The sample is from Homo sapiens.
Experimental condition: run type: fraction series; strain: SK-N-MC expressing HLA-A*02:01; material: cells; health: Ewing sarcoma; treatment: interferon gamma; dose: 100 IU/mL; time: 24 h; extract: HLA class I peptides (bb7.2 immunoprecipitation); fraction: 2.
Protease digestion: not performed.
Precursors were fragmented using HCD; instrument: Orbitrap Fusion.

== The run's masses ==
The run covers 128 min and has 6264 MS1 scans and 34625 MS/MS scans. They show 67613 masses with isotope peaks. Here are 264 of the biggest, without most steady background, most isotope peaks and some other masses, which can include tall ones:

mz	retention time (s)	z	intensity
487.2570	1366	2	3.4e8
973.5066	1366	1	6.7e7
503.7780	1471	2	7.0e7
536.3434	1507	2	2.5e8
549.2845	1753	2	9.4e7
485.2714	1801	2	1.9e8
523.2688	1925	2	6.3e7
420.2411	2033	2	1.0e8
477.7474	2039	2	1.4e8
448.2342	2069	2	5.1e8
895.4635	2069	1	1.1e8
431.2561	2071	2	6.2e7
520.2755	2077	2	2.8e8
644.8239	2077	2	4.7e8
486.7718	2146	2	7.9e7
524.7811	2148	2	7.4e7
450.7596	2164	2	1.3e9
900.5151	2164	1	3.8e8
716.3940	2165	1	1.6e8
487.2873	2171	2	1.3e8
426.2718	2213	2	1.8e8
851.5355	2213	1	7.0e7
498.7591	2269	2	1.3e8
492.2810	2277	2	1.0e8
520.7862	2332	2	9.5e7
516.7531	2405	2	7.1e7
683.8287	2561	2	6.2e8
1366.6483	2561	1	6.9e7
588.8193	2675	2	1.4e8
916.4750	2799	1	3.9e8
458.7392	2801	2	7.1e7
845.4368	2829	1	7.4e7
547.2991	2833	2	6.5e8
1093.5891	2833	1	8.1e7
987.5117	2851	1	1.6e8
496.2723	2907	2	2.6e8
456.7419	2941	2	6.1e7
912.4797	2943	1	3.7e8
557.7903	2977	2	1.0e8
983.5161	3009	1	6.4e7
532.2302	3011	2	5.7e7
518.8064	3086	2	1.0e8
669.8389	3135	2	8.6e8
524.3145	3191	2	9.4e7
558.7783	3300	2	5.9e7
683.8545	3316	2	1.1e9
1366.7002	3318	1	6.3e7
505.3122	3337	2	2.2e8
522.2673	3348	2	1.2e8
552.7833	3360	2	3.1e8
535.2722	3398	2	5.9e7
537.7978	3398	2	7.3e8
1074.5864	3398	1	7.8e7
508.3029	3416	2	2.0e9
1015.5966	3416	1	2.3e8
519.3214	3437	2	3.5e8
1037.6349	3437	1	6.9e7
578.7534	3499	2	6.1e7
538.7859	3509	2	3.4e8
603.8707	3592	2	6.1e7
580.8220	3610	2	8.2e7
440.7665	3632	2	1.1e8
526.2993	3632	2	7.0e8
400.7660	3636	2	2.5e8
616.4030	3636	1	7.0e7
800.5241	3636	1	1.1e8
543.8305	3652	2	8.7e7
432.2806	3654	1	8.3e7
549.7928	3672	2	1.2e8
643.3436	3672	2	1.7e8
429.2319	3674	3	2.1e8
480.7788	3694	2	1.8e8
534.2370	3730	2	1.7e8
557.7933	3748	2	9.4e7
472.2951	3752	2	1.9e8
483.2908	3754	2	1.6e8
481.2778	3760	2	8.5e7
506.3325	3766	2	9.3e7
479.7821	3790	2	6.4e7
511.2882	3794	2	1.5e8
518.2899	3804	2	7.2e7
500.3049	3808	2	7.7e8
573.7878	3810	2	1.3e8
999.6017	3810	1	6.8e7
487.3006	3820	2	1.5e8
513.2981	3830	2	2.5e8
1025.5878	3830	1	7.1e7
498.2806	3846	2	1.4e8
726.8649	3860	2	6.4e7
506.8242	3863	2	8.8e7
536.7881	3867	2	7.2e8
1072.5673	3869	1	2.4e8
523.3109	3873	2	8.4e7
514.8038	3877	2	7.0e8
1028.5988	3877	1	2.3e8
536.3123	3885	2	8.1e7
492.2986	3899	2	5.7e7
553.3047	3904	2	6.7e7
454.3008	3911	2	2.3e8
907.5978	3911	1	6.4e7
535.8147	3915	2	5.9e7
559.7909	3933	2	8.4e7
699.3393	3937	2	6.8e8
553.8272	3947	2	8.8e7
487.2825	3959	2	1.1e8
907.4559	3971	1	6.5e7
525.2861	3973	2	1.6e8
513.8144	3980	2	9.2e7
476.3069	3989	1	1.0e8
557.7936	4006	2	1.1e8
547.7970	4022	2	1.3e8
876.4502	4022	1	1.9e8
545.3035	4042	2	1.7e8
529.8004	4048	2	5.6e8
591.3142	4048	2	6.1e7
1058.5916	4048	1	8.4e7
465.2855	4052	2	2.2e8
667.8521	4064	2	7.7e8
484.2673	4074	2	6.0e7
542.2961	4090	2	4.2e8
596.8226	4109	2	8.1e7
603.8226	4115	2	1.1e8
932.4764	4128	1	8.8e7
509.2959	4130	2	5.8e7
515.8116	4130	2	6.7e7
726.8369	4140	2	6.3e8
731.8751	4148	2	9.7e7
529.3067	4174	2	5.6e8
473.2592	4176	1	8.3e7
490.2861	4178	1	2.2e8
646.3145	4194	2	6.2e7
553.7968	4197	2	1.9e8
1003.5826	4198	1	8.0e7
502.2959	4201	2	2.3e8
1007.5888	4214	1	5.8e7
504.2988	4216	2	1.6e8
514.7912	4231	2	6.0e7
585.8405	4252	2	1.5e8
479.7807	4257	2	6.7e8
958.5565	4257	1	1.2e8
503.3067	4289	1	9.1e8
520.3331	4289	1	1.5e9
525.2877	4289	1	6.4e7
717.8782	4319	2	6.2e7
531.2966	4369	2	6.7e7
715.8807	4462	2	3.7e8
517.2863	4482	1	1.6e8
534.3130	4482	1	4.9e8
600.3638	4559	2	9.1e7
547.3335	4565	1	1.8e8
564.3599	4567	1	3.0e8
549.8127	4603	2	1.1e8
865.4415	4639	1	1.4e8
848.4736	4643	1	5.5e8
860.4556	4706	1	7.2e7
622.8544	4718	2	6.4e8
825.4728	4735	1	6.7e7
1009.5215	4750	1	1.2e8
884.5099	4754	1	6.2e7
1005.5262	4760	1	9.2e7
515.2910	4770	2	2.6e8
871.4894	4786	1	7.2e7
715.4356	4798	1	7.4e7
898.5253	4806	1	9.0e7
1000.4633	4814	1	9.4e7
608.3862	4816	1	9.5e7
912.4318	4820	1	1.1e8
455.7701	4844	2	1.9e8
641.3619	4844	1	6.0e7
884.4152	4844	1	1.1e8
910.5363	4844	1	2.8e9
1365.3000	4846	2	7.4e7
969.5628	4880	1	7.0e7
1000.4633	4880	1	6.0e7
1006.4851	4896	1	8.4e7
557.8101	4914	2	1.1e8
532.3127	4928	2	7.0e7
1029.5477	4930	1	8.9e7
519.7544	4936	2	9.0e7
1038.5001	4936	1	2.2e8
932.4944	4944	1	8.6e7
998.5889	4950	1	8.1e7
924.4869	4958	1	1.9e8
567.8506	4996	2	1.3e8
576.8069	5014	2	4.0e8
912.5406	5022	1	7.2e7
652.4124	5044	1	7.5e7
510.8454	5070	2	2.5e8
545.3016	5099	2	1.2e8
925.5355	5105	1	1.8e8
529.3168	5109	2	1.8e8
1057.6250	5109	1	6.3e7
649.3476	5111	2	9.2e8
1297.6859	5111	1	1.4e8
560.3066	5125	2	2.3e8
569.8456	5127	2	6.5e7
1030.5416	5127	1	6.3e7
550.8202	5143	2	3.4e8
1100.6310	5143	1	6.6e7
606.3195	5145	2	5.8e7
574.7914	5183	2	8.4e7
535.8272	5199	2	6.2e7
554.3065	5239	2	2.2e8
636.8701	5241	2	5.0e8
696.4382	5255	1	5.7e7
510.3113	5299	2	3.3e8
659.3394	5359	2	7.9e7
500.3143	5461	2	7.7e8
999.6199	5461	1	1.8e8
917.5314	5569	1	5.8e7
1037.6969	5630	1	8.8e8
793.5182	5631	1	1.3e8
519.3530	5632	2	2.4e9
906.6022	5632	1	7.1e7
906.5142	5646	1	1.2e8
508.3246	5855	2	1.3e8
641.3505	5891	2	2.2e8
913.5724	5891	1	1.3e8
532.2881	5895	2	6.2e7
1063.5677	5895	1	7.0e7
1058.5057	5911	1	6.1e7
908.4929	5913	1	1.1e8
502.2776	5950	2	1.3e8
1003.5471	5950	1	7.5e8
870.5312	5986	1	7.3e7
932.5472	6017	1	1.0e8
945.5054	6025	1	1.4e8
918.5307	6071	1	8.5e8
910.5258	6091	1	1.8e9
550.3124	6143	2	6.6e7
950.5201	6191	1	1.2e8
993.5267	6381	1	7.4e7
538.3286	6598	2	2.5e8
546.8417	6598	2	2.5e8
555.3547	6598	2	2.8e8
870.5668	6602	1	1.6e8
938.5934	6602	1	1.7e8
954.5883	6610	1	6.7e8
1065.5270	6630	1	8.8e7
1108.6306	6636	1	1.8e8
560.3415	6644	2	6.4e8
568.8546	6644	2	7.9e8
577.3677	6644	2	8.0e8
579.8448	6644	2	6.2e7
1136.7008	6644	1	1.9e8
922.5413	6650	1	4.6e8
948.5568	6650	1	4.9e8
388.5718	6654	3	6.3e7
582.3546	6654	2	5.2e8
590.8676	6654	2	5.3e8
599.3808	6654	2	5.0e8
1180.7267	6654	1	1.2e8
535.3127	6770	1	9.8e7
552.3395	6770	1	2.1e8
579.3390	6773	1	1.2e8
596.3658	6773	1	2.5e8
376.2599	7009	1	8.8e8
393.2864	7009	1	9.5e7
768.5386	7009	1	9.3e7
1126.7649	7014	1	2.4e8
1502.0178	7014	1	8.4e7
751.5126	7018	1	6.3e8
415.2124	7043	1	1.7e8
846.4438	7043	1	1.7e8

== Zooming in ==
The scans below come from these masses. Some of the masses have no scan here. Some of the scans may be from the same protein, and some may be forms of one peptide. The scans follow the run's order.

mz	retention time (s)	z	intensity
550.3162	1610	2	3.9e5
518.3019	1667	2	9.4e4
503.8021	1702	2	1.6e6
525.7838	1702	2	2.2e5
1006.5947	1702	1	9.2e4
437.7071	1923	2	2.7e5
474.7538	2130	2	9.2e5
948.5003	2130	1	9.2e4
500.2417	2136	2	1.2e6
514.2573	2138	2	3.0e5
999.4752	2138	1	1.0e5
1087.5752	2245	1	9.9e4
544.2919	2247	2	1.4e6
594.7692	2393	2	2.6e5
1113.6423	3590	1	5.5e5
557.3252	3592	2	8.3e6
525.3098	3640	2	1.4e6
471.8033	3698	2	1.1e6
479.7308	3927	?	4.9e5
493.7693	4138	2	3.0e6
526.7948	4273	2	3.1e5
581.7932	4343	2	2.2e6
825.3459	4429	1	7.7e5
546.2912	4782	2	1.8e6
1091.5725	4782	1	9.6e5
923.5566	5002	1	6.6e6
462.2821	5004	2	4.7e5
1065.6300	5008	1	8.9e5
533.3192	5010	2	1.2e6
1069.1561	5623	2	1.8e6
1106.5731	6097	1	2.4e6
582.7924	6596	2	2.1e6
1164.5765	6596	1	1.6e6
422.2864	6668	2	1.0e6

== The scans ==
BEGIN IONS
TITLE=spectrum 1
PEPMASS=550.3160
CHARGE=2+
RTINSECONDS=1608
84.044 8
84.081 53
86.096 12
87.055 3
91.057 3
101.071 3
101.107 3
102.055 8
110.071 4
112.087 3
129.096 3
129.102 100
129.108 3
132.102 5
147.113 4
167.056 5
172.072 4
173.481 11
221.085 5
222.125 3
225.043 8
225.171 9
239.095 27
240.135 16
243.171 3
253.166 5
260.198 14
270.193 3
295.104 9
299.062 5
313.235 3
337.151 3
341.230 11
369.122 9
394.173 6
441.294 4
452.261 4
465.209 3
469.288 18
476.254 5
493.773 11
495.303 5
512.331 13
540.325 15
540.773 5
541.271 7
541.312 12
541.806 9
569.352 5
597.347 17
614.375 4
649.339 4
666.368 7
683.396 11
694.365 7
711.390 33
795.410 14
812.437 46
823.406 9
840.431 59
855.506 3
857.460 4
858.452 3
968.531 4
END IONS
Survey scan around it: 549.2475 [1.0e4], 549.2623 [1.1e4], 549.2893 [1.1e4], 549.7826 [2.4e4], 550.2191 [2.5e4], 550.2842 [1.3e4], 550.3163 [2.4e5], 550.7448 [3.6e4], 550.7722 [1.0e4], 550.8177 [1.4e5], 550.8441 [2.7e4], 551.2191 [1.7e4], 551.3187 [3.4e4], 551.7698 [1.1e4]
Ions assigned: 84.044 (imm. E-H2O) | 84.081 (imm. K-NH3) | 86.096 (imm. L/I) | 87.055 (imm. N) | 101.071 (imm. Q) | 101.107 (imm. K) | 102.055 (imm. E) | 112.087 (imm. R-NH3) | 132.102 (y1) | 172.072 (GN internal) | 243.171 (y2-NH3) | 253.166 (b2-NH3) | 260.198 (y2) | 270.193 (b2) | 313.235 (a3) | 341.230 (b3) | 441.294 (a4) | 452.261 (b4-NH3) | 469.288 (b4) | 476.254 (b9-NH3^2+) | 512.331 (a5) | 540.325 (b5) | 541.312 (p-H2O^2+) | 541.806 (p-NH3^2+) | 569.352 (a6) | 597.347 (b6) | 683.396 (a7) | 694.365 (b7-NH3) | 711.390 (b7) | 812.437 (a8) | 823.406 (b8-NH3) | 840.431 (b8) | 968.531 (b9)
Leading candidate: RLAQAGNEKL
Assignment confidence: confident
Alternatives: none close
From: Exportin-7 (XPO7, Q9UIA9)

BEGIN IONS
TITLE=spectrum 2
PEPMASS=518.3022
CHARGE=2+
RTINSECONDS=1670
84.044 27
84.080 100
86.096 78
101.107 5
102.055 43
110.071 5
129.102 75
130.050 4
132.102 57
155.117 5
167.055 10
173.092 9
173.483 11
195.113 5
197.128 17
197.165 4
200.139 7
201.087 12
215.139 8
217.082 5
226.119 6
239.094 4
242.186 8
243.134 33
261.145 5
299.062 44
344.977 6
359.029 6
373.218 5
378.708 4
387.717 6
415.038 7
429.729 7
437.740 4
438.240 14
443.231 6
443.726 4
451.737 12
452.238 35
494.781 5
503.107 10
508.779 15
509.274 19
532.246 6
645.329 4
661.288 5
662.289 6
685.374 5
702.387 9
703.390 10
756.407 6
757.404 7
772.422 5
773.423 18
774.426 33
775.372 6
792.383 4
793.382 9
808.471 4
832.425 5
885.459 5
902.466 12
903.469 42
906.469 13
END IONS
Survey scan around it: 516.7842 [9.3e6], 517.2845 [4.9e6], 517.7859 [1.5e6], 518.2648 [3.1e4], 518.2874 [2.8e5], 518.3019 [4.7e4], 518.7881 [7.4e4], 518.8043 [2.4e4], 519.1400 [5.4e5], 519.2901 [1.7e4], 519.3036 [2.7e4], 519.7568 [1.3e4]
Ions assigned: none made
Leading candidate: no peptide assigned

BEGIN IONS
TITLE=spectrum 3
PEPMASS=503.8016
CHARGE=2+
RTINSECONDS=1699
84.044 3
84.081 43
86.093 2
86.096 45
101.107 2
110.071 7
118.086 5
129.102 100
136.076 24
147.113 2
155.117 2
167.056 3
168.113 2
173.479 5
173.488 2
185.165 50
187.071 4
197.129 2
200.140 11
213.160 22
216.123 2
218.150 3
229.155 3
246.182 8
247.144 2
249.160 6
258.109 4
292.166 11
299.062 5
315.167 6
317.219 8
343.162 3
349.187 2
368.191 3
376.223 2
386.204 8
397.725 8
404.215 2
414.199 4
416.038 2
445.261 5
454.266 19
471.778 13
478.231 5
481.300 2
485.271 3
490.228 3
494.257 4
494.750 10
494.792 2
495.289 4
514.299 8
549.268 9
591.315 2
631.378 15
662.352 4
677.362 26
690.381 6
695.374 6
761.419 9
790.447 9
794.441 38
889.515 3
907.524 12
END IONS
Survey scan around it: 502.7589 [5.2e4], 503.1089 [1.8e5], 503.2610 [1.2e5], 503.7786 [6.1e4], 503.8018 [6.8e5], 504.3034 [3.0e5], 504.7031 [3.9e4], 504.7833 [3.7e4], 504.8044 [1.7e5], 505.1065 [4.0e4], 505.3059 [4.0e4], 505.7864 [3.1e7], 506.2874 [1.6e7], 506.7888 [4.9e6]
Ions assigned: 84.044 (imm. E-H2O) | 84.081 (imm. K-NH3) | 86.096 (imm. L/I) | 101.107 (imm. K) | 118.086 (y1) | 136.076 (imm. Y) | 185.165 (a2) | 187.071 (GE internal) | 200.140 (AK internal) | 213.160 (b2) | 229.155 (y2-NH3) | 246.182 (y2) | 258.109 (GEA internal) | 292.166 (YK internal) | 315.167 (KGE internal) | 317.219 (y3) | 349.187 (YKG internal) | 376.223 (b3) | 386.204 (KGEA internal) | 397.725 (y7^2+) | 445.261 (b8^2+) | 454.266 (y8^2+) | 478.231 (YKGE internal) | 485.271 (y5-H2O) | 494.792 (p-H2O^2+) | 495.289 (p-NH3^2+) | 631.378 (y6) | 690.381 (b6) | 761.419 (b7) | 794.441 (y7) | 889.515 (b8) | 907.524 (y8)
Leading candidate: VLYKGEAKV
Assignment confidence: confident
Alternatives: none close
From: Synaptobrevin homolog YKT6 (YKT6, O15498)

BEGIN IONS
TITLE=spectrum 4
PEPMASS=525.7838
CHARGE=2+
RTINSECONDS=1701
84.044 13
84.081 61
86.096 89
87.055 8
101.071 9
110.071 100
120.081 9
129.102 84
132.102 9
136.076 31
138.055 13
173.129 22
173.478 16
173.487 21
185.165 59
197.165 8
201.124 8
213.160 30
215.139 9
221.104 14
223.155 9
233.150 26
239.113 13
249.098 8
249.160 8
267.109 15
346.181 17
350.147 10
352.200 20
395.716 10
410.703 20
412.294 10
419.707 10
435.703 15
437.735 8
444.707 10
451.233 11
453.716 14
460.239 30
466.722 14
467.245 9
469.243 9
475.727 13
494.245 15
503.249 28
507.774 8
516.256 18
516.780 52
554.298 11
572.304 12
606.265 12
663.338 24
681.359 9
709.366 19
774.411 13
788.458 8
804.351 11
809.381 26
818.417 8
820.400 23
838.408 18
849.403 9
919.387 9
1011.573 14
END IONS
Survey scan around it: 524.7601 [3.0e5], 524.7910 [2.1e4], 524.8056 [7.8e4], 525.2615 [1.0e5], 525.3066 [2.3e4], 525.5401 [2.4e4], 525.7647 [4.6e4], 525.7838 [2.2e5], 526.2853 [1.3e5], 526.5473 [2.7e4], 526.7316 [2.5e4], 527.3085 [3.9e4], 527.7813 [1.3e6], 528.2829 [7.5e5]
Ions assigned: 84.044 (imm. E-H2O) | 86.096 (imm. L/I) | 110.071 (imm. H) | 132.102 (y1) | 185.165 (a2) | 213.160 (b2) | 215.139 (y2-H2O) | 221.104 (HT-H2O internal) | 233.150 (y2) | 239.113 (HT internal) | 249.098 (EH-H2O internal) | 267.109 (EH internal) | 346.181 (y6-H2O^2+) | 352.200 (y3-H2O) | 410.703 (y7-H2O^2+) | 419.707 (y7^2+) | 451.233 (b8-H2O^2+) | 460.239 (b8^2+) | 467.245 (y8-H2O^2+) | 516.780 (p-H2O^2+) | 554.298 (y5-H2O) | 572.304 (y5) | 681.359 (b6) | 709.366 (y6) | 818.417 (b7) | 820.400 (y7-H2O) | 838.408 (y7)
Leading candidate: VLEHTTHTL
Assignment confidence: confident
Alternatives: none close
From: N(4)-(beta-N-acetylglucosaminyl)-L-asparaginase (AGA, P20933)

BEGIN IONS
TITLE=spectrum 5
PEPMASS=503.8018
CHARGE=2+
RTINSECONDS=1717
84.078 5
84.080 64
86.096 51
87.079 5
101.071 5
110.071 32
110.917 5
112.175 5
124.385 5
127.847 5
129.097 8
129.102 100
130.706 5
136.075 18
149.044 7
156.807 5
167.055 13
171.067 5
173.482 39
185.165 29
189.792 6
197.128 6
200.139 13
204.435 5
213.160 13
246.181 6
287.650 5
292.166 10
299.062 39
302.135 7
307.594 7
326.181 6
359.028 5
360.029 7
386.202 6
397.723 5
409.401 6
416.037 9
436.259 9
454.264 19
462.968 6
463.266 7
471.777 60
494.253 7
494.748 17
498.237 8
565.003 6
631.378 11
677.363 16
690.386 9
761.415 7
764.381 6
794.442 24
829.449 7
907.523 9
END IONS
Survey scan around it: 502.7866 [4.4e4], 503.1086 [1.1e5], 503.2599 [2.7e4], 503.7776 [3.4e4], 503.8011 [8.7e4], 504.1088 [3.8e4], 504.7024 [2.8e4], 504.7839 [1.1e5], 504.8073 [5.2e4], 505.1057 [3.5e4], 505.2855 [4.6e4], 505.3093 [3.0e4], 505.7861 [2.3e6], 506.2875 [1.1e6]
The same precursor as scan 3 and at about the same time. The peaks in common include that scan's b6, b7, y2, y6, y7, y7^2+, y8 and y8^2+.
Ions assigned: 84.080 (imm. K-NH3) | 86.096 (imm. L/I) | 136.075 (imm. Y) | 185.165 (a2) | 213.160 (b2) | 246.181 (y2) | 386.202 (KGEA internal) | 397.723 (y7^2+) | 436.259 (b8-H2O^2+) | 454.264 (y8^2+) | 631.378 (y6) | 690.386 (b6) | 761.415 (b7) | 794.442 (y7) | 907.523 (y8)
Leading candidate: VLYKGEAKV
Assignment confidence: confident
Alternatives: none close
From: Synaptobrevin homolog YKT6 (YKT6, O15498)

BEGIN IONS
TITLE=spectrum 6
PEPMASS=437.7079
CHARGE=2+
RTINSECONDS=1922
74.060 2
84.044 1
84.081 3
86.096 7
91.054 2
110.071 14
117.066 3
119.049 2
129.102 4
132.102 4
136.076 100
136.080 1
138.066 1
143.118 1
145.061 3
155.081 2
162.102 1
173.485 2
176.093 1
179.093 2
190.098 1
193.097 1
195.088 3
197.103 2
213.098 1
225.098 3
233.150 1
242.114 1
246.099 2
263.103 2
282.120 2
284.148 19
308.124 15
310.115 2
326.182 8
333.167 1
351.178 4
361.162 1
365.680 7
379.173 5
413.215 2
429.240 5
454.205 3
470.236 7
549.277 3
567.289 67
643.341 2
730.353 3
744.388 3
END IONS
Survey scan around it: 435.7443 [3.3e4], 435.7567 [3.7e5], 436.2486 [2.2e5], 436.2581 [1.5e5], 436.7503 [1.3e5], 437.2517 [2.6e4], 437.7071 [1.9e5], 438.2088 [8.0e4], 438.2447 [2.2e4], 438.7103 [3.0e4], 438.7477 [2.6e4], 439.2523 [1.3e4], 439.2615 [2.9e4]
Ions assigned: 86.096 (imm. L/I) | 110.071 (imm. H) | 117.066 (a2) | 132.102 (y1) | 136.076 (imm. Y) | 145.061 (b2) | 155.081 (PG internal) | 195.088 (HG internal) | 197.103 (SH-CO internal) | 225.098 (SH internal) | 242.114 (PGS internal) | 282.120 (GSH internal) | 284.148 (y6^2+) | 308.124 (b3) | 326.182 (y3) | 365.680 (y7^2+) | 379.173 (PGSH internal) | 413.215 (y4) | 470.236 (y5) | 549.277 (y6-H2O) | 567.289 (y6) | 730.353 (y7)
Leading candidate: SGYPGSHGI
Assignment confidence: confident
Alternatives: none close
From: Focal adhesion kinase 1 (PTK2, Q05397)

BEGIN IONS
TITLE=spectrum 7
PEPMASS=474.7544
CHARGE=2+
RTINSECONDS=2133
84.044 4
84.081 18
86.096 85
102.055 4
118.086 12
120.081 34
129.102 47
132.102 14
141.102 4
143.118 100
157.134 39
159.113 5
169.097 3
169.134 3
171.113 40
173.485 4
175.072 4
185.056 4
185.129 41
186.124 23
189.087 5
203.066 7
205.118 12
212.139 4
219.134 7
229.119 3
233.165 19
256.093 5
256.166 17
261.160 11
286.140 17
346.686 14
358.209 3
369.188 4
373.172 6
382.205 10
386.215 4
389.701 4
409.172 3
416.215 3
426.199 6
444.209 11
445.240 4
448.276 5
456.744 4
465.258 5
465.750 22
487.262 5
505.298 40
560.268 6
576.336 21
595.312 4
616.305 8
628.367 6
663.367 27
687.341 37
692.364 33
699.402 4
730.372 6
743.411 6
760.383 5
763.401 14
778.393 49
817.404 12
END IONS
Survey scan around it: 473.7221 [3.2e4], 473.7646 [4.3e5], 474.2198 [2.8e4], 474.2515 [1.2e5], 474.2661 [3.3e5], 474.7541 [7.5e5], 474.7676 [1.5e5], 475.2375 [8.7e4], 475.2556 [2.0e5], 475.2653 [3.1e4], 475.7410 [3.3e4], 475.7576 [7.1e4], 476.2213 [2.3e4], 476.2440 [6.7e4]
Ions assigned: 84.081 (imm. K-NH3) | 86.096 (imm. L/I) | 132.102 (y1) | 143.118 (a2) | 171.113 (b2) | 175.072 (DS-CO internal) | 185.056 (DS-H2O internal) | 186.124 (GK internal) | 189.087 (TS internal) | 203.066 (DS internal) | 219.134 (y2) | 229.119 (LD internal) | 286.140 (b3) | 358.209 (AGKT internal) | 373.172 (b4) | 389.701 (y8^2+) | 416.215 (a5) | 426.199 (b5-H2O) | 444.209 (b5) | 448.276 (y4) | 465.750 (p-H2O^2+) | 505.298 (y5) | 576.336 (y6) | 663.367 (y7) | 730.372 (b8) | 760.383 (y8-H2O) | 778.393 (y8) | 817.404 (b9)
Leading candidate: GLDSAGKTSL
Assignment confidence: fairly confident
Alternatives: GLDSAGKTTV [doubtful]
Different peptides fit this precursor.
From: ADP-ribosylation factor-like protein 4D (ARL4D, P49703)

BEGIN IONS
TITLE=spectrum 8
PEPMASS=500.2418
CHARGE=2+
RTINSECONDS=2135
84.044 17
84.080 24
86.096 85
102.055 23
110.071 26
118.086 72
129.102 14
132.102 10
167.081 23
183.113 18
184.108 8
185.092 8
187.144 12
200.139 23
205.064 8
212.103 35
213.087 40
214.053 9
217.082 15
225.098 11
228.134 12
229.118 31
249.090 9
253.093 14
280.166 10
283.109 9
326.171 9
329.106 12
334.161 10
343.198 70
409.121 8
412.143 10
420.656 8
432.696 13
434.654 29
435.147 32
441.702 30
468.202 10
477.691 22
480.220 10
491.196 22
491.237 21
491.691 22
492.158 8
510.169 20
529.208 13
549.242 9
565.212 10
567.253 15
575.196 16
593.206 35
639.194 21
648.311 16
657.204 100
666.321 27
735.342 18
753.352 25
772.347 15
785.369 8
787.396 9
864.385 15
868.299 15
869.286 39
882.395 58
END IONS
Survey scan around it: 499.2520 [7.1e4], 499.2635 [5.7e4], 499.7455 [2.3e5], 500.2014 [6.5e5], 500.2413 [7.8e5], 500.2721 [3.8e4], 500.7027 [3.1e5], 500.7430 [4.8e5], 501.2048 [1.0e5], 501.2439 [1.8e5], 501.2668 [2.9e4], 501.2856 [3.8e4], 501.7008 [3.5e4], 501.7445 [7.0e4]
Ions assigned: 84.044 (imm. E-H2O) | 86.096 (imm. L/I) | 102.055 (imm. E) | 110.071 (imm. H) | 118.086 (y1) | 200.139 (a2) | 228.134 (b2) | 229.118 (y2-H2O) | 334.161 (y3) | 432.696 (b8-H2O^2+) | 441.702 (b8^2+) | 480.220 (b4) | 491.237 (p-H2O^2+) | 549.242 (b5-H2O) | 567.253 (b5) | 648.311 (b6-H2O) | 666.321 (b6) | 735.342 (b7-H2O) | 753.352 (b7) | 772.347 (y7) | 864.385 (b8-H2O) | 882.395 (b8)
Leading candidate: NLDHSVSEV
Assignment confidence: confident
Alternatives: none close
From: Putative RNA-binding protein 15B (RBM15B, Q8NDT2)

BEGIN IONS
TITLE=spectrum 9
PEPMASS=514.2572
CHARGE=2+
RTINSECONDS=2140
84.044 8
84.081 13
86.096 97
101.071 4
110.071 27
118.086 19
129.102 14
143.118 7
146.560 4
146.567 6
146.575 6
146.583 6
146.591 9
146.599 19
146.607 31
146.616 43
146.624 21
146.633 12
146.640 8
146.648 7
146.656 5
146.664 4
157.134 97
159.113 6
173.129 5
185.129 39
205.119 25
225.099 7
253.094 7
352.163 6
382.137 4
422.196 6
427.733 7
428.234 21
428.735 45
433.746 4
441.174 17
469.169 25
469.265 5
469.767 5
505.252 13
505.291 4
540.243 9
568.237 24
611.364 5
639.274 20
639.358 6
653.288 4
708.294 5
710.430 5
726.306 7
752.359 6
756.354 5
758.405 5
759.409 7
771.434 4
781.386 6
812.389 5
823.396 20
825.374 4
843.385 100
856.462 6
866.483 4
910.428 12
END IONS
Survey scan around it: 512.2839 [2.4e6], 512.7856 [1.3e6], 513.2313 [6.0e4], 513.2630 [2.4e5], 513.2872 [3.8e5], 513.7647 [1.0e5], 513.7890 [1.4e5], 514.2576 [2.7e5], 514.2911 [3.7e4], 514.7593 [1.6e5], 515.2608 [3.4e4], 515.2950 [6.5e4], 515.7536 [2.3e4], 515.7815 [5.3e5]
Ions assigned: 84.044 (imm. E-H2O) | 86.096 (imm. L/I) | 110.071 (imm. H) | 118.086 (y1) | 157.134 (a2) | 185.129 (b2) | 205.119 (y2) | 225.099 (DH-CO internal) | 253.094 (DH internal) | 352.163 (DHV internal) | 382.137 (EDH internal) | 422.196 (y8^2+) | 469.169 (SEDH internal) | 505.252 (p-H2O^2+) | 653.288 (b6) | 752.359 (b7) | 756.354 (y7) | 823.396 (b8) | 825.374 (y8-H2O) | 843.385 (y8) | 910.428 (b9)
Leading candidate: AISEDHVASV
Assignment confidence: confident
Alternatives: none close
From: Echinoderm microtubule-associated protein-like 4 (EML4, Q9HC35)

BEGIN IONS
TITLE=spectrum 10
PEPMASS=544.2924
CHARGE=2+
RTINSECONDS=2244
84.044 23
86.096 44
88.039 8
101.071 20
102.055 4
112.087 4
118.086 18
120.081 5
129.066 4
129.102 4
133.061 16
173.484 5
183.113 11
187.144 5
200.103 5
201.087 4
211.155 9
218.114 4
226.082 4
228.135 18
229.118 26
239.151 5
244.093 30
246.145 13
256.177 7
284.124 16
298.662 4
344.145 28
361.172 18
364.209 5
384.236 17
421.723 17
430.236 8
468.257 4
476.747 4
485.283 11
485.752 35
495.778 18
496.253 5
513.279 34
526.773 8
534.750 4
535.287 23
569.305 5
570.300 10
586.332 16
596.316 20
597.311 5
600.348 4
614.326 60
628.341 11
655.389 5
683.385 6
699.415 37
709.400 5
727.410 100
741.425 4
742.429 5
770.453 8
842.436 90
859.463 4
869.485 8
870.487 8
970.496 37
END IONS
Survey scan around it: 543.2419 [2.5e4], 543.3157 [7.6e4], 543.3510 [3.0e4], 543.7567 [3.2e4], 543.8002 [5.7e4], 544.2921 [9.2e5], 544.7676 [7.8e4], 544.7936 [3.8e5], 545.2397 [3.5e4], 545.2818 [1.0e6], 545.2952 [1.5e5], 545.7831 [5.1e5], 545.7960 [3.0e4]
Ions assigned: 84.044 (imm. E-H2O) | 86.096 (imm. L/I) | 88.039 (imm. D) | 101.071 (imm. Q) | 102.055 (imm. E) | 112.087 (imm. R-NH3) | 118.086 (y1) | 228.135 (y2-H2O) | 229.118 (y2-NH3) | 239.151 (b2-NH3) | 244.093 (DQ internal) | 246.145 (y2) | 256.177 (b2) | 298.662 (b5-H2O^2+) | 344.145 (y3-NH3) | 361.172 (y3) | 364.209 (b6^2+) | 384.236 (b3) | 421.723 (b7^2+) | 476.747 (b8-H2O^2+) | 485.283 (a4) | 485.752 (b8^2+) | 496.253 (b4-NH3) | 513.279 (b4) | 535.287 (p-H2O^2+) | 586.332 (a5) | 596.316 (b5-H2O) | 614.326 (b5) | 699.415 (a6) | 709.400 (b6-H2O) | 727.410 (b6) | 842.436 (b7) | 970.496 (b8)
Leading candidate: RVQETIDQV
Assignment confidence: confident
Alternatives: none close
From: Ectopic P granules protein 5 homolog (EPG5, Q9HCE0)

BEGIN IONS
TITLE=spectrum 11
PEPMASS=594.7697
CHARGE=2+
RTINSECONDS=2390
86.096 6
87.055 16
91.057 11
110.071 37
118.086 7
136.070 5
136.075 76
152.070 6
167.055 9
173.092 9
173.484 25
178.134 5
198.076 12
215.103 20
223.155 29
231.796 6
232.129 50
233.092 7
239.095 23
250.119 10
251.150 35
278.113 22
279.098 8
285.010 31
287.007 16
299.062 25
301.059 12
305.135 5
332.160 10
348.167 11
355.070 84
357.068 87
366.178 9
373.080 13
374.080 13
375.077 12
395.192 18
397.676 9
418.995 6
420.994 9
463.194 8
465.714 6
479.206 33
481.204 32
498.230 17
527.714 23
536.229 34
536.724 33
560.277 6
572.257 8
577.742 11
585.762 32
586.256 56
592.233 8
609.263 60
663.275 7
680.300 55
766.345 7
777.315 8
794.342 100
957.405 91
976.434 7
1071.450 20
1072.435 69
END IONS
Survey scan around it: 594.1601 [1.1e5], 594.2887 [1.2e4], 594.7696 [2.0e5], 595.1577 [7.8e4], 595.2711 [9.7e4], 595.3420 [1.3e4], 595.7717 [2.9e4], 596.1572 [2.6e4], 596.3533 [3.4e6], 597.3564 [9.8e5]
Ions assigned: 86.096 (imm. L/I) | 87.055 (imm. N) | 110.071 (imm. H) | 118.086 (y1) | 136.075 (imm. Y) | 215.103 (y2-NH3) | 223.155 (a2) | 232.129 (y2) | 250.119 (NY-CO internal) | 251.150 (b2) | 278.113 (NY internal) | 305.135 (b5^2+) | 348.167 (b3-H2O) | 366.178 (b3) | 395.192 (y3) | 397.676 (b7^2+) | 463.194 (b4-H2O) | 479.206 (b8^2+) | 481.204 (b4) | 527.714 (b9-NH3^2+) | 536.229 (b9^2+) | 585.762 (p-H2O^2+) | 586.256 (p-NH3^2+) | 592.233 (b5-NH3) | 609.263 (b5) | 663.275 (b6-NH3) | 680.300 (b6) | 766.345 (a7) | 777.315 (b7-NH3) | 794.342 (b7) | 957.405 (b8) | 1071.450 (b9)
Leading candidate: HLDDQANYNV
Assignment confidence: confident
Alternatives: none close
From: Titin (TTN, Q8WZ42)

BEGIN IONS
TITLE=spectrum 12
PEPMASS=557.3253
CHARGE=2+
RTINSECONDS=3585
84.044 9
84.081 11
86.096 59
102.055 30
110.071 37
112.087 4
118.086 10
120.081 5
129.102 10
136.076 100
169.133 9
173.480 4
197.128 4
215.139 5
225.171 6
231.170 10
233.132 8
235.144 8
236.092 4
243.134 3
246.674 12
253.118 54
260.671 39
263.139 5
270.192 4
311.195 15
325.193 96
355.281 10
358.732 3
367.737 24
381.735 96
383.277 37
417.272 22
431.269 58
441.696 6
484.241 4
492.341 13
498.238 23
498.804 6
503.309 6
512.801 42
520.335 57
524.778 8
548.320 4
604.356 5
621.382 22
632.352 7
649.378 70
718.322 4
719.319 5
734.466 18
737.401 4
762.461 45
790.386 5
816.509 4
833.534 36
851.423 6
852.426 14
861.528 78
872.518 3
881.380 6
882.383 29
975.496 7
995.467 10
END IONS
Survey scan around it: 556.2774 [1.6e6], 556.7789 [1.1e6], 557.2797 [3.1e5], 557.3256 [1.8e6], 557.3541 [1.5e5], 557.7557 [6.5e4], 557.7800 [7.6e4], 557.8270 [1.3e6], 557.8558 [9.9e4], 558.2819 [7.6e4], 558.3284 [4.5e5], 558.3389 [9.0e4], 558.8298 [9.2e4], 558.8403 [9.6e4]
Ions assigned: 84.044 (imm. E-H2O) | 86.096 (imm. L/I) | 102.055 (imm. E) | 110.071 (imm. H) | 112.087 (imm. R-NH3) | 136.076 (imm. Y) | 215.139 (EL-CO internal) | 235.144 (VY-CO internal) | 243.134 (EL internal) | 253.118 (y2) | 260.671 (b4^2+) | 263.139 (VY internal) | 270.192 (b2) | 325.193 (b5^2+) | 355.281 (a3) | 381.735 (b6^2+) | 383.277 (b3) | 431.269 (b7^2+) | 492.341 (a4) | 503.309 (b4-NH3) | 512.801 (b8^2+) | 520.335 (b4) | 548.320 (p-H2O^2+) | 621.382 (a5) | 632.352 (b5-NH3) | 649.378 (b5) | 734.466 (a6) | 762.461 (b6) | 833.534 (a7) | 861.528 (b7)
Leading candidate: RLLHELVYA
Assignment confidence: confident
Alternatives: none close
From: Trafficking protein particle complex subunit 9 (TRAPPC9, Q96Q05)

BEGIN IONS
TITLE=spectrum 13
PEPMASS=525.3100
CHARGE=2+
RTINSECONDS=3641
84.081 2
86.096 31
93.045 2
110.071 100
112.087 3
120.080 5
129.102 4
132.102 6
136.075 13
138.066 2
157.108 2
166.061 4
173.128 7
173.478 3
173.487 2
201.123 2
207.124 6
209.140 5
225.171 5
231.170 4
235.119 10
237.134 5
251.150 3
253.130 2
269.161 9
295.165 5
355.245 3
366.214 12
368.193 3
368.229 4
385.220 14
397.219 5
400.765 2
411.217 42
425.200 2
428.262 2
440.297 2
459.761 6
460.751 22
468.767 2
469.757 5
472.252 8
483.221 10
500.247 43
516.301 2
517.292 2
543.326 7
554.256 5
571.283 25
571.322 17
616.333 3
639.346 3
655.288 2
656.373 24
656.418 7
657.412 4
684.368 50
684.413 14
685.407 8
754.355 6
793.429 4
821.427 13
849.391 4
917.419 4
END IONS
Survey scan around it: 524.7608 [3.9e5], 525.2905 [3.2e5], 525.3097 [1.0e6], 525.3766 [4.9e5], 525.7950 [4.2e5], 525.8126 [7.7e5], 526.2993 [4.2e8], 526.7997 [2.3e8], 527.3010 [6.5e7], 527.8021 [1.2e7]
Ions assigned: 86.096 (imm. L/I) | 110.071 (imm. H) | 112.087 (imm. R-NH3) | 132.102 (y1) | 251.150 (y2-H2O) | 269.161 (y2) | 366.214 (y3) | 368.193 (b3-NH3) | 385.220 (b3) | 459.761 (b8^2+) | 472.252 (b4) | 516.301 (p-H2O^2+) | 543.326 (a5) | 571.322 (b5)
Leading candidate: RIDSVIPHI
Assignment confidence: confident
Alternatives: none close
From: Nuclear receptor subfamily 2 group C member 1 (NR2C1, P13056)
Likely also present: RLDDAIHVL, charge 2, m/z 526.30; its peaks: 231.170 (y2) | 368.229 (y3) | 500.247 (b4) | 571.283 (b5) | 684.368 (b6) | 821.427 (b7)

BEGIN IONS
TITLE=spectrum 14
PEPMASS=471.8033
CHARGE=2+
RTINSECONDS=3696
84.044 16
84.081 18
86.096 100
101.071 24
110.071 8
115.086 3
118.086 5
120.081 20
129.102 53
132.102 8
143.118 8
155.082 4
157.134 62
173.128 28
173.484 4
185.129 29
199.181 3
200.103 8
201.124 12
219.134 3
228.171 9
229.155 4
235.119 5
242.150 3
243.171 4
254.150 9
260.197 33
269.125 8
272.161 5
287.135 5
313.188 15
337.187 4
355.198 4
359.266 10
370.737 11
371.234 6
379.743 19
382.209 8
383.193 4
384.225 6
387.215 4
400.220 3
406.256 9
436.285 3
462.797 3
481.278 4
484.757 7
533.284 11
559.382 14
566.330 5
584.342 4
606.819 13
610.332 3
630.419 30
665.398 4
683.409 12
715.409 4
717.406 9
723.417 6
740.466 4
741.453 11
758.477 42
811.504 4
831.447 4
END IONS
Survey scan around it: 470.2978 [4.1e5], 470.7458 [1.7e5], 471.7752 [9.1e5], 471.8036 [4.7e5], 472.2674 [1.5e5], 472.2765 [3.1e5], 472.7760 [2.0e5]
Ions assigned: 84.044 (imm. Q-NH3) | 84.081 (imm. K-NH3) | 86.096 (imm. L/I) | 101.071 (imm. Q) | 132.102 (y1) | 157.134 (a2) | 173.128 (SI-CO internal) | 185.129 (b2) | 200.103 (QA internal) | 201.124 (SI internal) | 228.171 (VK internal) | 242.150 (LQ internal) | 243.171 (y2-NH3) | 254.150 (ASI-H2O internal) | 260.197 (y2) | 269.125 (QAS-H2O internal) | 272.161 (ASI internal) | 287.135 (QAS internal) | 313.188 (b3) | 359.266 (y3) | 370.737 (y7-H2O^2+) | 379.743 (y7^2+) | 384.225 (b4) | 400.220 (LQAS internal) | 406.256 (b8^2+) | 436.285 (y8^2+) | 462.797 (p-H2O^2+) | 559.382 (y5) | 566.330 (b6-H2O) | 584.342 (b6) | 630.419 (y6) | 665.398 (b7-H2O) | 683.409 (b7) | 740.466 (y7-H2O) | 741.453 (y7-NH3) | 758.477 (y7) | 811.504 (b8)
Leading candidate: ALQASIVKL
Assignment confidence: confident
Alternatives: none close
From: Eukaryotic translation initiation factor 4 gamma 3 (EIF4G3, O43432)

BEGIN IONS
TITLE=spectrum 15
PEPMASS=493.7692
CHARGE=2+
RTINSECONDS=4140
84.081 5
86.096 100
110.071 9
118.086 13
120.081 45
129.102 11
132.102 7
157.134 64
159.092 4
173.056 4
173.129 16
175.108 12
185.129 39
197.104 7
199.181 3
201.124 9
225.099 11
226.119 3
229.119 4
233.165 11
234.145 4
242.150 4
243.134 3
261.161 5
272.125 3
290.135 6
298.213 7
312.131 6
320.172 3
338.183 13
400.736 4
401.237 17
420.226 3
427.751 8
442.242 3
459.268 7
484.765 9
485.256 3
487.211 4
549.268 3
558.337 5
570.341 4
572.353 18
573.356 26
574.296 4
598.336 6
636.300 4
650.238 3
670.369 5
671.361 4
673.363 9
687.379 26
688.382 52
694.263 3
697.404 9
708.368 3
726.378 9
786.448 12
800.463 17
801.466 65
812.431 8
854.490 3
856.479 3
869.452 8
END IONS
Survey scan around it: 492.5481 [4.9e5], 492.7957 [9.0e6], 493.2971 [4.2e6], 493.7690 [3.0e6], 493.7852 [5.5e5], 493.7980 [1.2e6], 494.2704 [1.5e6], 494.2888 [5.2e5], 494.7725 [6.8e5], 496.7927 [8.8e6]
Ions assigned: 86.096 (imm. L/I) | 110.071 (imm. H) | 118.086 (y1) | 120.081 (imm. F) | 175.108 (y2) | 233.165 (a2) | 261.161 (b2) | 272.125 (y3-H2O) | 290.135 (y3) | 320.172 (LSH-H2O internal) | 338.183 (LSH internal) | 484.765 (p-H2O^2+) | 485.256 (b4) | 570.341 (a5) | 598.336 (b5) | 697.404 (b6) | 708.368 (y7-H2O) | 726.378 (y7) | 812.431 (b7) | 869.452 (b8)
Leading candidate: FLSHLVDGV
Assignment confidence: confident
Alternatives: none close
From: Exportin-7 (XPO7, Q9UIA9)
Likely also present: ALLDGRVQL, charge 2, m/z 492.80; its peaks: 132.102 (y1) | 185.129 (b2) | 298.213 (b3) | 572.353 (y5) | 687.379 (y6) | 800.463 (y7)

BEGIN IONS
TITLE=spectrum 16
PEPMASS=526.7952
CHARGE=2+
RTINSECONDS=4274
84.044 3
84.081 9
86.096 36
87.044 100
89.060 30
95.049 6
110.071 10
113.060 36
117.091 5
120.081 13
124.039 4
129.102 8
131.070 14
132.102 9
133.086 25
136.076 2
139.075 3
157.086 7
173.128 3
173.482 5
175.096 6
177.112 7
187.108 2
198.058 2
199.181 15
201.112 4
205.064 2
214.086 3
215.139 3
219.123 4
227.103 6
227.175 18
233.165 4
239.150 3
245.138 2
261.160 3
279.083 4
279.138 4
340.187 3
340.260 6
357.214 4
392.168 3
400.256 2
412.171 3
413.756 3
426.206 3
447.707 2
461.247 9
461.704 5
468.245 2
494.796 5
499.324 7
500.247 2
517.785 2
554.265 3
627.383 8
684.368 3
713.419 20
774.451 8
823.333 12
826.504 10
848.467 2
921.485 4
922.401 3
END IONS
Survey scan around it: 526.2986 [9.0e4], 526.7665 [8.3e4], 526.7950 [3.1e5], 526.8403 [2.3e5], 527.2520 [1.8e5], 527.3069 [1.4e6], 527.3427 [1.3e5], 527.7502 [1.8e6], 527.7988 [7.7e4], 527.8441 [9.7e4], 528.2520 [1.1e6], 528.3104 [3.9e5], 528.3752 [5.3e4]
Ions assigned: 84.044 (imm. Q-NH3) | 84.081 (imm. K-NH3) | 86.096 (imm. L/I) | 120.081 (imm. F) | 132.102 (y1) | 215.139 (y2-CH4SO) | 279.138 (y2) | 400.256 (b4) | 426.206 (y3) | 461.247 (b8^2+) | 494.796 (p-CH4SO^2+) | 499.324 (b5) | 517.785 (p-H2O^2+) | 554.265 (y4) | 627.383 (b6) | 774.451 (b7) | 921.485 (b8)
Leading candidate: KLSAVQFM[Oxidation]L
Assignment confidence: confident
Alternatives: none close
From: Exportin-7 (XPO7, Q9UIA9)

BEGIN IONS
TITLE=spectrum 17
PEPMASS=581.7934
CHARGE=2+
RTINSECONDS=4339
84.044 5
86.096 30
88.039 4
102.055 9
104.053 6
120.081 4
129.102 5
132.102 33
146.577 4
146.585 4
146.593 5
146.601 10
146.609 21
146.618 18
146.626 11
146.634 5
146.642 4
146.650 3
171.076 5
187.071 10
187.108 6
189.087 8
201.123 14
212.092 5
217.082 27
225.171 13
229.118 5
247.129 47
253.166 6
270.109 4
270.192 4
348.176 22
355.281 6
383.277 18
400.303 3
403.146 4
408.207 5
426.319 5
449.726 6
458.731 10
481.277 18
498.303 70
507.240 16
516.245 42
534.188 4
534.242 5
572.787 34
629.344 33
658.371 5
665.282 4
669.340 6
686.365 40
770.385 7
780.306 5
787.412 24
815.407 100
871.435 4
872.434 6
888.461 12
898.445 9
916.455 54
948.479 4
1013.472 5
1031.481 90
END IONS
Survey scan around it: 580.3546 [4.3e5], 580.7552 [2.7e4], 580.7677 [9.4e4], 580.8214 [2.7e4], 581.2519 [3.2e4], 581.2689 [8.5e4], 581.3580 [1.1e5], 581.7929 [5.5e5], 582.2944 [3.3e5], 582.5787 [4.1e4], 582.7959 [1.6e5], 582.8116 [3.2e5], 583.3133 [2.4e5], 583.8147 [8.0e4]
Ions assigned: 84.044 (imm. E-H2O) | 86.096 (imm. L/I) | 88.039 (imm. D) | 102.055 (imm. E) | 104.053 (imm. M) | 132.102 (y1) | 187.071 (GE internal) | 189.087 (TD-CO internal) | 217.082 (TD internal) | 229.118 (y2-H2O) | 247.129 (y2) | 253.166 (b2-NH3) | 270.192 (b2) | 348.176 (y3) | 355.281 (a3) | 383.277 (b3) | 403.146 (GETD internal) | 408.207 (b7^2+) | 449.726 (b8-H2O^2+) | 458.731 (b8^2+) | 481.277 (b4-NH3) | 498.303 (b4) | 507.240 (b9-H2O^2+) | 516.245 (b9^2+) | 534.242 (y5) | 572.787 (p-H2O^2+) | 629.344 (b5) | 658.371 (a6) | 665.282 (y6) | 669.340 (b6-NH3) | 686.365 (b6) | 780.306 (y7) | 787.412 (a7) | 815.407 (b7) | 888.461 (a8) | 898.445 (b8-H2O) | 916.455 (b8) | 1013.472 (b9-H2O) | 1031.481 (b9)
Leading candidate: RLLDMGETDL
Assignment confidence: confident
Alternatives: none close
From: Protein unc-45 homolog A (UNC45A, Q9H3U1)

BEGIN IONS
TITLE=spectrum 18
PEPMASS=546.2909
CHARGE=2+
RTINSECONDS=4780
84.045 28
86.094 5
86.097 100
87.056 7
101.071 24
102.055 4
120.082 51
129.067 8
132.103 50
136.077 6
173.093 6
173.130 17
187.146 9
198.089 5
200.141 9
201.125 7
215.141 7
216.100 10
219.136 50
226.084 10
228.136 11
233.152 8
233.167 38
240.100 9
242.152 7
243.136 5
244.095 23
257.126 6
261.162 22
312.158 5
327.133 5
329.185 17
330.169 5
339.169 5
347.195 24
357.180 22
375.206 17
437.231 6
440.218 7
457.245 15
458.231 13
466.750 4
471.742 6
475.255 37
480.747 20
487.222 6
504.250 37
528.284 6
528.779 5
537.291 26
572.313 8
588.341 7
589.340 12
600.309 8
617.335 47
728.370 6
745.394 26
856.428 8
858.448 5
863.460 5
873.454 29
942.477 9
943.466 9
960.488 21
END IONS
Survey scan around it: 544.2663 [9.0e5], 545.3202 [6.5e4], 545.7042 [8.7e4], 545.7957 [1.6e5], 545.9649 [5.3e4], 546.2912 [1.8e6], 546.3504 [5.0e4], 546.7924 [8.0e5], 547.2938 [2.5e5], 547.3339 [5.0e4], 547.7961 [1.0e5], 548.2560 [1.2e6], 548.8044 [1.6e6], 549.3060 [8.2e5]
Ions assigned: 84.045 (imm. E-H2O) | 86.097 (imm. L/I) | 87.056 (imm. N) | 101.071 (imm. Q) | 102.055 (imm. E) | 120.082 (imm. F) | 132.103 (y1) | 198.089 (QS-H2O internal) | 200.141 (LN-CO internal) | 201.125 (y2-H2O) | 215.141 (EI-CO internal) | 216.100 (QS internal) | 219.136 (y2) | 226.084 (NE-H2O internal) | 228.136 (LN internal) | 233.167 (a2) | 242.152 (IQ internal) | 243.136 (EI internal) | 244.095 (NE internal) | 257.126 (QQ internal) | 261.162 (b2) | 329.185 (y3-H2O) | 330.169 (y3-NH3) | 339.169 (LNE-H2O internal) | 347.195 (y3) | 357.180 (LNE internal) | 375.206 (b3) | 457.245 (y4-H2O) | 458.231 (y4-NH3) | 475.255 (y4) | 487.222 (b4-NH3) | 504.250 (b4) | 537.291 (p-H2O^2+) | 588.341 (y5) | 589.340 (a5) | 600.309 (b5-NH3) | 617.335 (b5) | 728.370 (b6-NH3) | 745.394 (b6) | 856.428 (b7-NH3) | 873.454 (b7) | 942.477 (b8-H2O) | 943.466 (b8-NH3) | 960.488 (b8)
Leading candidate: FLNEIQQSI
Assignment confidence: confident
Alternatives: none close
From: Tetratricopeptide repeat protein 21B (TTC21B, Q7Z4L5)

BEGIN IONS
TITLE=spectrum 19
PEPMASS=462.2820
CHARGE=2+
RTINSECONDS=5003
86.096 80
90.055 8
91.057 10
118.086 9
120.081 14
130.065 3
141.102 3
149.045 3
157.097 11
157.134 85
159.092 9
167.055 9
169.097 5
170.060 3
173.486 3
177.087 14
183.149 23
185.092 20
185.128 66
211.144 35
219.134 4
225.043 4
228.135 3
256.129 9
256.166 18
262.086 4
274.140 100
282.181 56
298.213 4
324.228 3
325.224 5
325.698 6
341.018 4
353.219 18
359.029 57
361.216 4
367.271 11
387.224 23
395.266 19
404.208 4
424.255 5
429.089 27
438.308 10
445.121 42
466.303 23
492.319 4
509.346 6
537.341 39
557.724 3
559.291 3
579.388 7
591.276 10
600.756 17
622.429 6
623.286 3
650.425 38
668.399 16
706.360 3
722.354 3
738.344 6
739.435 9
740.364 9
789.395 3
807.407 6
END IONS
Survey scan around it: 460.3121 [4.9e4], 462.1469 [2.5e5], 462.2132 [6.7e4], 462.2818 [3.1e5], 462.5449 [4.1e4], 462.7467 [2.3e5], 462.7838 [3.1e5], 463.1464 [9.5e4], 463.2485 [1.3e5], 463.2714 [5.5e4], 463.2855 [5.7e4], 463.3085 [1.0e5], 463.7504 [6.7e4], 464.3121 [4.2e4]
Ions assigned: 86.096 (imm. L/I) | 90.055 (y1) | 141.102 (AP-CO internal) | 157.097 (PS-CO internal) | 157.134 (a2) | 169.097 (AP internal) | 177.087 (y2) | 183.149 (PL-CO internal) | 185.092 (PS internal) | 185.128 (b2) | 211.144 (PL internal) | 256.129 (y3-H2O) | 256.166 (b3) | 274.140 (y3) | 282.181 (LAP internal) | 325.224 (a4) | 353.219 (b4) | 387.224 (y4) | 395.266 (LAPL internal) | 438.308 (a5) | 466.303 (b5) | 492.319 (PLAIP internal) | 509.346 (a6) | 537.341 (b6) | 622.429 (a7) | 650.425 (b7) | 668.399 (y7) | 739.435 (y8)
Leading candidate: ALAPLAIPSA
Assignment confidence: confident
Alternatives: none close
From: Polypyrimidine tract-binding protein 1 (PTBP1, P26599)
Likely also present: AIIGGM[Oxidation]FTV, charge 2, m/z 462.75; its peaks: 118.086 (y1) | 219.134 (y2) | 298.213 (b3) | 559.291 (b6) | 706.360 (b7) | 740.364 (y7) | 807.407 (b8)

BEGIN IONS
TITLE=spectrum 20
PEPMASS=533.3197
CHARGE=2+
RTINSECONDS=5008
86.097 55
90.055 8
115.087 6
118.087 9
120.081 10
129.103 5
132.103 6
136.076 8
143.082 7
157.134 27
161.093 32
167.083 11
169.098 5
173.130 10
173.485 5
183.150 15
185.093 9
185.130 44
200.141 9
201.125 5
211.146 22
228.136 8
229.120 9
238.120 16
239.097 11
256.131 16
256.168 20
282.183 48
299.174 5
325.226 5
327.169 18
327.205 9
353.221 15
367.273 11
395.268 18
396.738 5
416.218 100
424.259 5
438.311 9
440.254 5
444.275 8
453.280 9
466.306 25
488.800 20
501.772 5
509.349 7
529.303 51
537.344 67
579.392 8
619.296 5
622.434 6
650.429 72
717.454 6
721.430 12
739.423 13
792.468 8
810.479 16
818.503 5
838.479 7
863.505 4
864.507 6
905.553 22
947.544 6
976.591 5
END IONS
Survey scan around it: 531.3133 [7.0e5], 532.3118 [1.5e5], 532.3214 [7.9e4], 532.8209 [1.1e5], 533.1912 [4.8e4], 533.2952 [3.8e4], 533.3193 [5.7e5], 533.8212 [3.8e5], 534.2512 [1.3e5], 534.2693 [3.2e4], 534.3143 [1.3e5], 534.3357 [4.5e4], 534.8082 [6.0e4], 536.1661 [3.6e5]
Relative to scan 19, the neutral mass is about 142.08 Da heavier. The peaks in common include that scan's b2, b3, b4, b5, b6, b7 and y1. Moved by the same mass: that scan's y3 to 416.218 (y5 here), y4 to 529.303 (y6 here), y7 to 810.479 (y9 here).
Ions assigned: 86.097 (imm. L/I) | 90.055 (y1) | 143.082 (y2-H2O) | 157.134 (a2) | 161.093 (y2) | 167.083 (PS-H2O internal) | 169.098 (AP internal) | 183.150 (PL-CO internal) | 185.093 (PS internal) | 185.130 (b2) | 211.146 (PL internal) | 238.120 (PSA-H2O internal) | 256.131 (PSA internal) | 256.168 (b3) | 282.183 (LAP internal) | 325.226 (a4) | 327.169 (PSAA internal) | 353.221 (b4) | 395.268 (LAPL internal) | 416.218 (y5) | 438.311 (a5) | 466.306 (b5) | 509.349 (a6) | 529.303 (y6) | 537.344 (b6) | 622.434 (a7) | 650.429 (b7) | 792.468 (y9-H2O) | 810.479 (y9) | 863.505 (y10-H2O) | 905.553 (b10) | 976.591 (b11)
Leading candidate: ALAPLAIPSAAA
Assignment confidence: confident
Alternatives: none close
From: Polypyrimidine tract-binding protein 1 (PTBP1, P26599)

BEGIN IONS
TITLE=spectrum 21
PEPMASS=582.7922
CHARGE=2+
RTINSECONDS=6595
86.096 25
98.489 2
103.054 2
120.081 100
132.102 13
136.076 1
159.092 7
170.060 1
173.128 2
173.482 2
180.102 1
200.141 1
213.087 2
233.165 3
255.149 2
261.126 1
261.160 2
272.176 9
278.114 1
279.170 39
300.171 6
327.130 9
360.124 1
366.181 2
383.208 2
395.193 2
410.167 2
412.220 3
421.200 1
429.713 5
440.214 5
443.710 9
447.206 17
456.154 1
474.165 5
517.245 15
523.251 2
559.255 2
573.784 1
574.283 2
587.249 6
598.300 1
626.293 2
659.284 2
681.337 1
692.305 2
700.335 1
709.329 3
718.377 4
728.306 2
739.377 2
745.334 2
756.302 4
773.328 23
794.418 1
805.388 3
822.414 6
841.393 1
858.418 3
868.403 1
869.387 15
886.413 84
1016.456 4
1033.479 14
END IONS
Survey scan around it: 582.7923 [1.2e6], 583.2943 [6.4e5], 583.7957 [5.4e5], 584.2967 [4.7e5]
Ions assigned: 86.096 (imm. L/I) | 120.081 (imm. F) | 132.102 (y1) | 159.092 (imm. W) | 213.087 (PD internal) | 261.126 (IM[Oxidation] internal) | 261.160 (y2-H2O) | 272.176 (a2) | 279.170 (y2) | 300.171 (b2) | 327.130 (PDN internal) | 360.124 (M[Oxidation]PD internal) | 383.208 (b3-CH4SO) | 440.214 (PDNI internal) | 447.206 (b3) | 474.165 (M[Oxidation]PDN internal) | 573.784 (p-H2O^2+) | 574.283 (p-NH3^2+) | 659.284 (b5) | 709.329 (b6-CH4SO) | 718.377 (y6) | 745.334 (a6) | 756.302 (b6-NH3) | 773.328 (b6) | 822.414 (b7-CH4SO) | 858.418 (a7) | 868.403 (b7-H2O) | 869.387 (b7-NH3) | 886.413 (b7) | 1016.456 (b8-NH3) | 1033.479 (b8)
Leading candidate: WIM[Oxidation]PDNIFL
Assignment confidence: confident
Alternatives: none close
From: Immunoglobulin superfamily member 10 (IGSF10, Q6WRI0)

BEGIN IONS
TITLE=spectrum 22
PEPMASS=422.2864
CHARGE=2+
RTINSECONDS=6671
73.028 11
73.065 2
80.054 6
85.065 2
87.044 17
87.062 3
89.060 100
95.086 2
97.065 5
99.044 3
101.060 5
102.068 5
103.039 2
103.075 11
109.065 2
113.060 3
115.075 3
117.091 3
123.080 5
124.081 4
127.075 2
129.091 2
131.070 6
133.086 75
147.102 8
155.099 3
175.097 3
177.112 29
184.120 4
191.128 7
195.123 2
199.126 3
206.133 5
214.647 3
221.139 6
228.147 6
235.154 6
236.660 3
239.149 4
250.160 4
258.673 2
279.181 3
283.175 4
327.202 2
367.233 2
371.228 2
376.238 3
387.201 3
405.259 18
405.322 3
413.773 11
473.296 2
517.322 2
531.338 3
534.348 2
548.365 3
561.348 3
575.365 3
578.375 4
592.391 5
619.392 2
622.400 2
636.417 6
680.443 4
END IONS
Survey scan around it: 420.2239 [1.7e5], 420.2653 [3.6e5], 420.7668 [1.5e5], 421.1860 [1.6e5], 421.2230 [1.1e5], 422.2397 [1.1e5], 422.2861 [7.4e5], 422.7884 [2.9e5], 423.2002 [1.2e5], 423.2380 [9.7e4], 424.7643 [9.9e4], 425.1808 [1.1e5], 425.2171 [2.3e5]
Ions assigned: none made
Leading candidate: no confident match

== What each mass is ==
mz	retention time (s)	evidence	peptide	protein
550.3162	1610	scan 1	RLAQAGNEKL	XPO7
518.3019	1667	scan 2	unassigned	-
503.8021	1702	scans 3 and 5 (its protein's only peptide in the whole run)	VLYKGEAKV	YKT6 (rests on one peptide)
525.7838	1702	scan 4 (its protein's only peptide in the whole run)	VLEHTTHTL	AGA (rests on one peptide)
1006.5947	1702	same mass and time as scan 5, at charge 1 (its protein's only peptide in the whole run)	VLYKGEAKV	YKT6 (rests on one peptide)
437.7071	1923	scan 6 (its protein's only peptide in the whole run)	SGYPGSHGI	PTK2 (rests on one peptide)
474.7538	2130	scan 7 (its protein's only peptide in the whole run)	GLDSAGKTSL	ARL4D (rests on one peptide)
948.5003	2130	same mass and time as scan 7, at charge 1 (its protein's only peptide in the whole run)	GLDSAGKTSL	ARL4D (rests on one peptide)
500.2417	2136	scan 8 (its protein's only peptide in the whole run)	NLDHSVSEV	RBM15B (rests on one peptide)
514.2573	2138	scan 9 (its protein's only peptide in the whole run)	AISEDHVASV	EML4 (rests on one peptide)
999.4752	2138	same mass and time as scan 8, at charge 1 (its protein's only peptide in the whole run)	NLDHSVSEV	RBM15B (rests on one peptide)
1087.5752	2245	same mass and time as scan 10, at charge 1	RVQETIDQV	EPG5
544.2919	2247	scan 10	RVQETIDQV	EPG5
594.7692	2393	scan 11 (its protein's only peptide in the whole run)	HLDDQANYNV	TTN (rests on one peptide)
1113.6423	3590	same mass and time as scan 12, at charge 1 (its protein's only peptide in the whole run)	RLLHELVYA	TRAPPC9 (rests on one peptide)
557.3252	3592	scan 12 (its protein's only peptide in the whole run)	RLLHELVYA	TRAPPC9 (rests on one peptide)
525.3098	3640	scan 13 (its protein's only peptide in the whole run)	RIDSVIPHI	NR2C1 (rests on one peptide)
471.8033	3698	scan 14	ALQASIVKL	EIF4G3
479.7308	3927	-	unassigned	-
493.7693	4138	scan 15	FLSHLVDGV	XPO7
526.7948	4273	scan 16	KLSAVQFM[Oxidation]L	XPO7
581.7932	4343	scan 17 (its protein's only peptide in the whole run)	RLLDMGETDL	UNC45A (rests on one peptide)
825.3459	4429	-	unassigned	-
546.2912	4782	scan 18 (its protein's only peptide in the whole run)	FLNEIQQSI	TTC21B (rests on one peptide)
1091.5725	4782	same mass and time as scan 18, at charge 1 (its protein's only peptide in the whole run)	FLNEIQQSI	TTC21B (rests on one peptide)
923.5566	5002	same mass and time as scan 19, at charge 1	ALAPLAIPSA	PTBP1
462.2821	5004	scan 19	ALAPLAIPSA	PTBP1
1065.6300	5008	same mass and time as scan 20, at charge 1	ALAPLAIPSAAA	PTBP1
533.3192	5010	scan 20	ALAPLAIPSAAA	PTBP1
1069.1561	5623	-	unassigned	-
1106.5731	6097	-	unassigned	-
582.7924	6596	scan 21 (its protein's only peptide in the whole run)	WIM[Oxidation]PDNIFL	IGSF10 (rests on one peptide)
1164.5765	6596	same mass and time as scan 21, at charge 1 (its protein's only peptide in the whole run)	WIM[Oxidation]PDNIFL	IGSF10 (rests on one peptide)
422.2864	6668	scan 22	unassigned	-

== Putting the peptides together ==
- Scans 1, 15 and 16: 3 peptides of Exportin-7 (XPO7, Q9UIA9). These scans cover residues 303-311, 537-546 and 632-640 of its 1087 residues.
- Scans 19 and 20: 2 peptides of Polypyrimidine tract-binding protein 1 (PTBP1, P26599). These scans cover residues 333-344 of its 557 residues.